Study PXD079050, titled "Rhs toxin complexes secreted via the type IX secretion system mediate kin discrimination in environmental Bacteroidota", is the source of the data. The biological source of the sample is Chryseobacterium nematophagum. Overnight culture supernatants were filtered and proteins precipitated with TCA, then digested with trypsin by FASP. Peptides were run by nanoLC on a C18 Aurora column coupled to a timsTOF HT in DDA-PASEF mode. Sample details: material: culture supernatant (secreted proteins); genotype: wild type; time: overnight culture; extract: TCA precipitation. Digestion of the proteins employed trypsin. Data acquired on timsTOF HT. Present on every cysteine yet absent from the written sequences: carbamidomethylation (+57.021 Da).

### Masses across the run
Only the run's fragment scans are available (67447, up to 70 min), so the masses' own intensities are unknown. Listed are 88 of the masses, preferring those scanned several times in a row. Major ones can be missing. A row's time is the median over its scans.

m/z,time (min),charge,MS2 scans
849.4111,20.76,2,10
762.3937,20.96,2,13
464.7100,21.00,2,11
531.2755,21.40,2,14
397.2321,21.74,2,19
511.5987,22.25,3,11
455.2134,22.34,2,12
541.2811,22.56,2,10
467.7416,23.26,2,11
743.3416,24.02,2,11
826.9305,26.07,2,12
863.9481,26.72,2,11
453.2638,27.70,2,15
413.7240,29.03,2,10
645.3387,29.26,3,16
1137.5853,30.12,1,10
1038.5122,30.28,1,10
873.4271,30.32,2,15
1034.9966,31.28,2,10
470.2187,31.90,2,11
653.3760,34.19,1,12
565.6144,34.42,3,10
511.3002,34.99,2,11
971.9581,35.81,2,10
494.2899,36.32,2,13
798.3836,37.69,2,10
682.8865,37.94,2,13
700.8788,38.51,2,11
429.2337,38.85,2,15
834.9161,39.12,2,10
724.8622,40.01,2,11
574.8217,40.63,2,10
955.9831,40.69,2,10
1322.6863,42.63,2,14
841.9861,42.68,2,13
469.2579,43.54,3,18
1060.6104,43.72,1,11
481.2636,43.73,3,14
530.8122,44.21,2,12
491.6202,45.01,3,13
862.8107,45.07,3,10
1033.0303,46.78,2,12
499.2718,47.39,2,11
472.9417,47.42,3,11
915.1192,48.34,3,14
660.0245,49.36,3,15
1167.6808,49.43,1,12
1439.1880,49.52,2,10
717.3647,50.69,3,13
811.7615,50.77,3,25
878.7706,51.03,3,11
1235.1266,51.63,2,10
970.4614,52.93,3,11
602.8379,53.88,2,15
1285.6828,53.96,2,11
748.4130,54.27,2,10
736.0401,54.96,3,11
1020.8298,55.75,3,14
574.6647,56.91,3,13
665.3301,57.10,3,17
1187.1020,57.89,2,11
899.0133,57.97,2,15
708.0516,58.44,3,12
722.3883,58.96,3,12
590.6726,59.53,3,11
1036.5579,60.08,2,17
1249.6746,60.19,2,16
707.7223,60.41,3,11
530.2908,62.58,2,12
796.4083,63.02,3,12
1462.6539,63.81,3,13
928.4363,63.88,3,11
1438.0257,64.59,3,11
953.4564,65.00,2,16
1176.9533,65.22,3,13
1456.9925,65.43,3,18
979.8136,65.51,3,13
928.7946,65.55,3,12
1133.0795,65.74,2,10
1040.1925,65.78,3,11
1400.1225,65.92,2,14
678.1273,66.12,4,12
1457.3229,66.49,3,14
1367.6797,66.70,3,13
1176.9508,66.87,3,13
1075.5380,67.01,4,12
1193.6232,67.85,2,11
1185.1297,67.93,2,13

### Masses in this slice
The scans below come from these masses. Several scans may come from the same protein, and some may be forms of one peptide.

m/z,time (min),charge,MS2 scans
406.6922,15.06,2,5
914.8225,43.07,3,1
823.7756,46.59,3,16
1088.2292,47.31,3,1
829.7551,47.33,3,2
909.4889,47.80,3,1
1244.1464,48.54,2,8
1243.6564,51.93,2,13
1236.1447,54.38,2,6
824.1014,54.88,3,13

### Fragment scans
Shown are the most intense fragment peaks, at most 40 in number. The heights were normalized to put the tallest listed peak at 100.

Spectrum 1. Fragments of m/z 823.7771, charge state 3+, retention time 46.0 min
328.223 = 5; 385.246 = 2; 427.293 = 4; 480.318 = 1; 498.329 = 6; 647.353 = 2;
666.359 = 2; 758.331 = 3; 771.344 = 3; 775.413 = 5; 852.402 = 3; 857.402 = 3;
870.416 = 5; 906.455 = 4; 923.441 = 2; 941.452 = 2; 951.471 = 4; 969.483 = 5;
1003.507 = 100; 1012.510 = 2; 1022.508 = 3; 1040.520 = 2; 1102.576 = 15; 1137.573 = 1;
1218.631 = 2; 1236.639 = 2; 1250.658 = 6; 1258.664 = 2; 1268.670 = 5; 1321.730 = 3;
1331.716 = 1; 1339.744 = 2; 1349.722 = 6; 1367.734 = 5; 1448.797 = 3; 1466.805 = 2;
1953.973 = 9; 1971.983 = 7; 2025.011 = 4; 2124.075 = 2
Putative IDs:
* TLIVAPQTAGCVGVVPMQCLQVK: 0.90
Protein: DUF4377 domain-containing protein (D1632_09285, A0A3M7LDV6)
What each peak is: 1003.507 y8; 1102.576 y9; 1953.973 y18-H2O; 1971.983 y18; 1349.722 b14-H2O; 498.329 b5; 1250.658 b13-H2O; 1367.734 b14; 775.413 y6; 328.223 b3; 1268.670 b13; 906.455 y7; 2025.011 y19-H2O; 427.293 b4; 1448.797 b15-H2O; 758.331 int PMQCLQ; 1258.664 y11; 647.353 y5; 1466.805 b15; 1339.744 a14; 2124.075 y20-H2O; 480.318 b5-H2O

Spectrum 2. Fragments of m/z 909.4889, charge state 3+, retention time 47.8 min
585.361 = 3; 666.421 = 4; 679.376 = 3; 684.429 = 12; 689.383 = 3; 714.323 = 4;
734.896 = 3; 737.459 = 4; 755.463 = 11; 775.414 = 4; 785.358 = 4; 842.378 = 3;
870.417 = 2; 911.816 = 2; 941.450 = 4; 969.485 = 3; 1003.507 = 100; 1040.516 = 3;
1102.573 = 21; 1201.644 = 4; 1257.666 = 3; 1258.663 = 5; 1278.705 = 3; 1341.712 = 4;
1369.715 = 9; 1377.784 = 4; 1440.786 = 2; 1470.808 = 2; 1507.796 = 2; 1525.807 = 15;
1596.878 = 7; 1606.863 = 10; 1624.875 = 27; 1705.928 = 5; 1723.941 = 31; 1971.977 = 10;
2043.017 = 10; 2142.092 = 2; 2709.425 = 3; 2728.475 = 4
Against scan 1, the neutral mass is about 257.14 Da heavier. Recurring here: scan 1's y6, y8, y9, y11 and y18. Shifted by that mass: that scan's b3 to 585.361 (b5 here), b4 to 684.429 (b6 here), b5 to 755.463 (b7 here), b13 to 1525.807 (b15 here), b14 to 1624.875 (b16 here).
Putative IDs:
* EKTLIVAPQTAGCVGVVPMQCLQVK: 0.90
Protein: DUF4377 domain-containing protein (D1632_09285, A0A3M7LDV6)
What each peak is: 1003.507 y8; 1723.941 b17; 1624.875 b16; 1102.573 y9; 1525.807 b15; 684.429 b6; 755.463 b7; 2043.017 y19; 1606.863 b16-H2O; 1971.977 y18; 1369.715 b13; 1596.878 a16; 1705.928 b17-H2O; 1258.663 y11; 737.459 b7-H2O; 775.414 y6; 1341.712 a13; 1201.644 y10; 666.421 b6-H2O; 585.361 b5; 679.376 y12^2+; 734.896 b14^2+; 1507.796 b15-H2O; 2142.092 y20

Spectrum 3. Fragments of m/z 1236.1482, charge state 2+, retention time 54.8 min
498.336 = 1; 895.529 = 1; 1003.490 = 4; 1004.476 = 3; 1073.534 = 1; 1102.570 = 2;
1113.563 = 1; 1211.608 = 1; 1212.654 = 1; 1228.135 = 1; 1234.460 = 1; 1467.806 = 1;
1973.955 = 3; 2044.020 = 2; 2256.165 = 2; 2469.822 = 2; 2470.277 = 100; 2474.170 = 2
Putative IDs:
* TLIVAPQ[Deamidated]TAGCVGVVPMQCLQVK via the M+1 peak: 0.55
Protein: DUF4377 domain-containing protein (D1632_09285, A0A3M7LDV6), if the peptide is right
What each peak is: 1003.490 y8; 2044.020 y19; 2256.165 y21; 1102.570 y9; 1467.806 b15; 498.336 b5; 1113.563 b11

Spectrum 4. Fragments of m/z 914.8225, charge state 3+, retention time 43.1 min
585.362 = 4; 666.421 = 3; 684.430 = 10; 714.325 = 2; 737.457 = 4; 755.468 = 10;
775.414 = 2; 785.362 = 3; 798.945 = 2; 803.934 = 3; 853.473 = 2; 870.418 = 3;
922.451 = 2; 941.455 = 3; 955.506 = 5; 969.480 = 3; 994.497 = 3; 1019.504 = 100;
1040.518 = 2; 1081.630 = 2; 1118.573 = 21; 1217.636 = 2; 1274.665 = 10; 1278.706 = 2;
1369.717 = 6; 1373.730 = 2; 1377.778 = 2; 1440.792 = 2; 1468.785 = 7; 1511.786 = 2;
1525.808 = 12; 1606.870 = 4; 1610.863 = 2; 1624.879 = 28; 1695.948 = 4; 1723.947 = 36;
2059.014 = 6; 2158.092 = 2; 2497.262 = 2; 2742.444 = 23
Against scan 2, this peptide measures about 16.00 Da heavier. Shared peaks include that scan's b5, b6, b7, b13, b15, b16, b17 and y6. Moved by the same mass: scan 2's y8 to 1019.504, y9 to 1118.573, y10 to 1217.636, y11 to 1274.665, y19 to 2059.014.
Putative IDs:
* EKTLIVAPQTAGCVGVVPM[Oxidation]QCLQVK: 0.99
Protein: DUF4377 domain-containing protein (D1632_09285, A0A3M7LDV6)
What each peak is: 1019.504 y8; 1723.947 b17; 1624.879 b16; 2742.444 precursor; 1118.573 y9; 1525.808 b15; 755.468 b7; 684.430 b6; 1274.665 y11; 1468.785 b14; 1369.717 b13; 2059.014 y19; 955.506 y8-CH4SO; 737.457 b7-H2O; 1695.948 a17; 585.362 b5; 1606.870 b16-H2O; 994.497 y18^2+; 803.934 b16-H2O^2+; 666.421 b6-H2O; 1373.730 y12; 853.473 b17-H2O^2+; 1440.792 a14; 1217.636 y10; 775.414 y6; 922.451 y7; 1081.630 b10; 2158.092 y20; 2497.262 b23

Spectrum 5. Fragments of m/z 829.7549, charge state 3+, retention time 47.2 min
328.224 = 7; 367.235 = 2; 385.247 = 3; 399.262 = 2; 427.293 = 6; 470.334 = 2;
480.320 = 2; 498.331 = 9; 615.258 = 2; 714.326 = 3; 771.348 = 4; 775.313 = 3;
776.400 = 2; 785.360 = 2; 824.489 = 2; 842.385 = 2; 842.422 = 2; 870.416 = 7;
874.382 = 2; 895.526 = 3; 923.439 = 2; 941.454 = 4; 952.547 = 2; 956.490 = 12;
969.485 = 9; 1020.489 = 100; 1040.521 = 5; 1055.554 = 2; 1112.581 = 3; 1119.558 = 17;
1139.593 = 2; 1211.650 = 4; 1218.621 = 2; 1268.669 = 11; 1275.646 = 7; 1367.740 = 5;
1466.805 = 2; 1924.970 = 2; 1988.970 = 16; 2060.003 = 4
Putative IDs:
* TLIVAPQTAGCVGVVPM[Oxidation]QCLQ[Deamidated]VK via the M+1 peak: 0.90
Protein: DUF4377 domain-containing protein (D1632_09285, A0A3M7LDV6)
What each peak is: 1020.489 y8; 1119.558 y9; 1988.970 y18; 956.490 y8-CH4SO; 1268.669 b13; 498.331 b5; 1275.646 y11; 328.224 b3; 427.293 b4; 1367.740 b14; 2060.003 y19; 1211.650 b12; 1112.581 b11; 775.313 int PM[Oxidation]QCLQ[Deamidated]; 895.526 b9; 923.439 y7; 1055.554 y9-CH4SO; 480.320 b5-H2O; 615.258 int PQTAGC; 1924.970 y18-CH4SO; 824.489 b8; 470.334 a5; 1218.621 y10; 1466.805 b15; 952.547 b10; 776.400 y6

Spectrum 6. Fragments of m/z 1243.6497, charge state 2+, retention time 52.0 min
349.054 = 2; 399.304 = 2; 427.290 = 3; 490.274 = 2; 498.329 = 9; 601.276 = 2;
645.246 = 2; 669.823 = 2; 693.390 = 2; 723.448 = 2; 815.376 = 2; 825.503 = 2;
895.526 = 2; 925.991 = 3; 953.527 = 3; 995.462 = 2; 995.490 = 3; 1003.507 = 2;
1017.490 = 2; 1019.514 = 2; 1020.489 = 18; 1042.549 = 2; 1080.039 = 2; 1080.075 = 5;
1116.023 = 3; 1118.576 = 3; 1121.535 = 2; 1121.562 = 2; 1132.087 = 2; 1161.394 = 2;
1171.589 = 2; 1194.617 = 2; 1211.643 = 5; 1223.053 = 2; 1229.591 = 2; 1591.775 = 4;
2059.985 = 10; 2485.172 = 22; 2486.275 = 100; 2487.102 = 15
Putative IDs:
* TLIVAPQTAGCVGVVPM[Oxidation]QCLQ[Deamidated]VK: 0.40
* TLIVAPQTAGCVGVVPM[Oxidation]Q[Deamidated]CLQVK: 0.40
Same sequence; the site is what is uncertain.
Protein: DUF4377 domain-containing protein (D1632_09285, A0A3M7LDV6), if the peptide is right
What each peak is (top candidate): 2486.275 precursor; 1020.489 y8; 2059.985 y19; 498.329 b5; 1211.643 b12; 1591.775 y14; 427.290 b4; 723.448 b7; 895.526 b9; 1080.039 y20^2+; 1194.617 b12-NH3

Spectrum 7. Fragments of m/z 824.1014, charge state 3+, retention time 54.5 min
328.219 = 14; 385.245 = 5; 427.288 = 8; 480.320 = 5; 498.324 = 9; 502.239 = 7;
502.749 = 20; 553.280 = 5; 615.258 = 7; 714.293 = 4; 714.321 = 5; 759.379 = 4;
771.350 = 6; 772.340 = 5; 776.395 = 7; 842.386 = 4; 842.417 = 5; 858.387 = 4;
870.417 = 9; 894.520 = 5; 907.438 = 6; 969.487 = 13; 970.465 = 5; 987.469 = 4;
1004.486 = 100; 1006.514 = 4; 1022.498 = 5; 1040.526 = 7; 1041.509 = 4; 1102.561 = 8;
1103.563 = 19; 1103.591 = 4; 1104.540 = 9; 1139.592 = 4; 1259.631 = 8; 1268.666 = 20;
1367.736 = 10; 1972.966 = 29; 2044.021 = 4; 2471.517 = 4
Relative to scan 1, this peptide measures about 0.97 Da heavier. The peaks in common include scan 1's b3, b4, b5, b13 and b14. Moved by the same mass: scan 1's y6 to 776.395, y7 to 907.438, y8 to 1004.486, y9 to 1103.563, y11 to 1259.631.
Putative IDs:
* TLIVAPQTAGCVGVVPMQCLQ[Deamidated]VK: 0.65
* TLIVAPQTAGCVGVVPMQ[Deamidated]CLQVK: 0.20
Same sequence; the site is what is uncertain.
Protein: DUF4377 domain-containing protein (D1632_09285, A0A3M7LDV6)
What each peak is (top candidate): 1004.486 y8; 1972.966 y18; 1268.666 b13; 502.749 y8^2+; 1103.563 y9; 328.219 b3; 1367.736 b14; 498.324 b5; 427.288 b4; 1259.631 y11; 615.258 int PQTAGC; 776.395 y6; 907.438 y7; 480.320 b5-H2O; 1022.498 y19^2+; 987.469 y8-NH3; 2044.021 y19; 759.379 y6-NH3

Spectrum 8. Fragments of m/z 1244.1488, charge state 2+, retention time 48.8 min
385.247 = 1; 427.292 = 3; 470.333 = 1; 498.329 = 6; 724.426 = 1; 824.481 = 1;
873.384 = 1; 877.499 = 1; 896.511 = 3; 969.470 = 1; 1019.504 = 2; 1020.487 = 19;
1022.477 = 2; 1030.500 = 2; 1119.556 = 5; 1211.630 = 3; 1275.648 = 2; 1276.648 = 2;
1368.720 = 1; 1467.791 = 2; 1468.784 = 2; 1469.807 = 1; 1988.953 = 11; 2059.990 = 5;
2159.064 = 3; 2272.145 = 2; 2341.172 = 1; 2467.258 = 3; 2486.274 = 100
Putative IDs:
* TLIVAPQTAGCVGVVPM[Oxidation]Q[Deamidated]CLQVK via the M+1 peak: 0.75
* TLIVAPQ[Deamidated]TAGCVGVVPM[Oxidation]QCLQVK via the M+1 peak: 0.15
Protein: DUF4377 domain-containing protein (D1632_09285, A0A3M7LDV6)
What each peak is (top candidate): 2486.274 precursor; 1020.487 y8; 1988.953 y18; 498.329 b5; 2059.990 y19; 1119.556 y9; 1211.630 b12; 2159.064 y20; 427.292 b4; 1030.500 y19^2+; 2272.145 y21; 1276.648 y11 isotope; 1275.648 y11; 824.481 b8; 470.333 a5

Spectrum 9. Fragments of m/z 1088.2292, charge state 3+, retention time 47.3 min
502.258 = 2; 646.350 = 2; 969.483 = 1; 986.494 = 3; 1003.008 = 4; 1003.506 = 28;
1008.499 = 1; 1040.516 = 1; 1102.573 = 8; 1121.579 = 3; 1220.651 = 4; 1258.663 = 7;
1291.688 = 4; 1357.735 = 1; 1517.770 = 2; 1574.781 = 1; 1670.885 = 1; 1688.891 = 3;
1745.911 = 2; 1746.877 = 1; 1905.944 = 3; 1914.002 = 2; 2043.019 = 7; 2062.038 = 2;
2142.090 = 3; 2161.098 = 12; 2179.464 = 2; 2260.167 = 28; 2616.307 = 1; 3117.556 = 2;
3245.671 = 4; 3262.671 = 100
Against scan 2, the neutral mass is about 536.22 Da heavier. The peaks in common include scan 2's y8, y9, y11, y19 and y20. Moved by the same mass, divided by the ion's charge: that scan's b5 to 1121.579 (b10 here), b6 to 1220.651 (b11 here), b7 to 1291.688 (b12 here), b13 to 1905.944 (b18 here), b14^2+ to 1003.008 (b19^2+ here).
Putative IDs:
* YASTNEKTLIVAPQTAGCVGVVPMQCLQVK: 0.90
Protein: DUF4377 domain-containing protein (D1632_09285, A0A3M7LDV6)
What each peak is: 3262.671 precursor; 1003.506 y8; 2260.167 b22; 2161.098 b21; 1102.573 y9; 1258.663 y11; 2043.019 y19; 1220.651 b11; 1291.688 b12; 1003.008 b19^2+; 1905.944 b18; 1121.579 b10; 986.494 y18^2+; 2142.090 y20; 1688.891 b16; 2062.038 b20; 1517.770 y13; 502.258 y8^2+; 1745.911 b17; 646.350 b12^2+; 1574.781 y14; 1008.499 b9; 1357.735 y12; 1746.877 y16; 1670.885 b16-H2O; 2616.307 b25

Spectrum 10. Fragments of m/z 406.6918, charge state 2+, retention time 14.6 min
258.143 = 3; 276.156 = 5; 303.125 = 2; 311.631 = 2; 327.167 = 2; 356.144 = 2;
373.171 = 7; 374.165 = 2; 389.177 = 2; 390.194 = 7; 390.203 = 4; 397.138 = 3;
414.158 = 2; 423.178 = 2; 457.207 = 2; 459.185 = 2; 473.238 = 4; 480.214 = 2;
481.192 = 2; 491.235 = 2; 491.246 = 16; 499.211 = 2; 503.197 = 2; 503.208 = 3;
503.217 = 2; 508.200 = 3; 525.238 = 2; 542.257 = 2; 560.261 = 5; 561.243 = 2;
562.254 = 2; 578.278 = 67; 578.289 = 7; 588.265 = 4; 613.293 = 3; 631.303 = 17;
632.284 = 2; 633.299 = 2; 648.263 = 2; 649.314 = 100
Putative IDs:
* YASTNEK: 0.99
Protein: DUF4377 domain-containing protein (D1632_09285, A0A3M7LDV6)
What each peak is: 649.314 y6; 578.278 y5; 631.303 y6-H2O; 491.246 y4; 373.171 y3-NH3; 390.194 y3; 276.156 y2; 473.238 y4-H2O; 258.143 y2-H2O; 632.284 y6-NH3; 374.165 int ASTN; 648.263 b6-H2O

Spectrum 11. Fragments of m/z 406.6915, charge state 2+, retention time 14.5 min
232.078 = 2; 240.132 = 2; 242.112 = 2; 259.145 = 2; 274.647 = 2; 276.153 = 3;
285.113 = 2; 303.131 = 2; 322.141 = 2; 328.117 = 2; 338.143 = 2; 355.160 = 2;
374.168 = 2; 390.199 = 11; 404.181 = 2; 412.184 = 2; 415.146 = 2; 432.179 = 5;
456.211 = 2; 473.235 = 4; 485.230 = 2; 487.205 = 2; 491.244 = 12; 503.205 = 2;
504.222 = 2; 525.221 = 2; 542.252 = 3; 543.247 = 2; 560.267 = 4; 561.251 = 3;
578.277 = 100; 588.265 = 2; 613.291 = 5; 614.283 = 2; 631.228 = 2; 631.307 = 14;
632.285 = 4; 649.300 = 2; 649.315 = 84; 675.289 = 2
Same precursor as scan 10 and at about the same time. The peaks in common include that scan's y2, y3, y4, y5 and y6.
Putative IDs:
* YASTNEK: 0.99
Protein: DUF4377 domain-containing protein (D1632_09285, A0A3M7LDV6)
What each peak is: 578.277 y5; 649.315 y6; 631.307 y6-H2O; 491.244 y4; 390.199 y3; 560.267 y5-H2O; 473.235 y4-H2O; 632.285 y6-NH3; 276.153 y2; 561.251 y5-NH3; 303.131 int STN; 374.168 int ASTN; 322.141 b3

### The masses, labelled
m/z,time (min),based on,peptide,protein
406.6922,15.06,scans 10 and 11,YASTNEK,DUF4377 domain-containing protein (A0A3M7LDV6)
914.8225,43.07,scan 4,EKTLIVAPQTAGCVGVVPM[Oxidation]QCLQVK,DUF4377 domain-containing protein (A0A3M7LDV6)
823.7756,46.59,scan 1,TLIVAPQTAGCVGVVPMQCLQVK,DUF4377 domain-containing protein (A0A3M7LDV6)
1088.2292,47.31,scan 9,YASTNEKTLIVAPQTAGCVGVVPMQCLQVK,DUF4377 domain-containing protein (A0A3M7LDV6)
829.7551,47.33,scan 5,TLIVAPQTAGCVGVVPM[Oxidation]QCLQ[Deamidated]VK via the M+1 peak,DUF4377 domain-containing protein (A0A3M7LDV6)
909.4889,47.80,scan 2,EKTLIVAPQTAGCVGVVPMQCLQVK,DUF4377 domain-containing protein (A0A3M7LDV6)
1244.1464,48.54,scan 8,TLIVAPQTAGCVGVVPM[Oxidation]Q[Deamidated]CLQVK via the M+1 peak (uncertain),DUF4377 domain-containing protein (A0A3M7LDV6)
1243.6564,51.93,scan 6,TLIVAPQTAGCVGVVPM[Oxidation]QCLQ[Deamidated]VK (only a guess),"DUF4377 domain-containing protein (A0A3M7LDV6), if the peptide is right"
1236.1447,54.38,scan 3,TLIVAPQ[Deamidated]TAGCVGVVPMQCLQVK via the M+1 peak (uncertain),"DUF4377 domain-containing protein (A0A3M7LDV6), if the peptide is right"
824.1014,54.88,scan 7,TLIVAPQTAGCVGVVPMQCLQ[Deamidated]VK (site uncertain),DUF4377 domain-containing protein (A0A3M7LDV6)

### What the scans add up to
- Scans 1, 2, 4, 5, 7, 8, 9, 10 and 11: 4 peptides of DUF4377 domain-containing protein (D1632_09285, A0A3M7LDV6). These scans cover residues 34-63 of its 120 residues. Scans 3 and 6 may belong here too.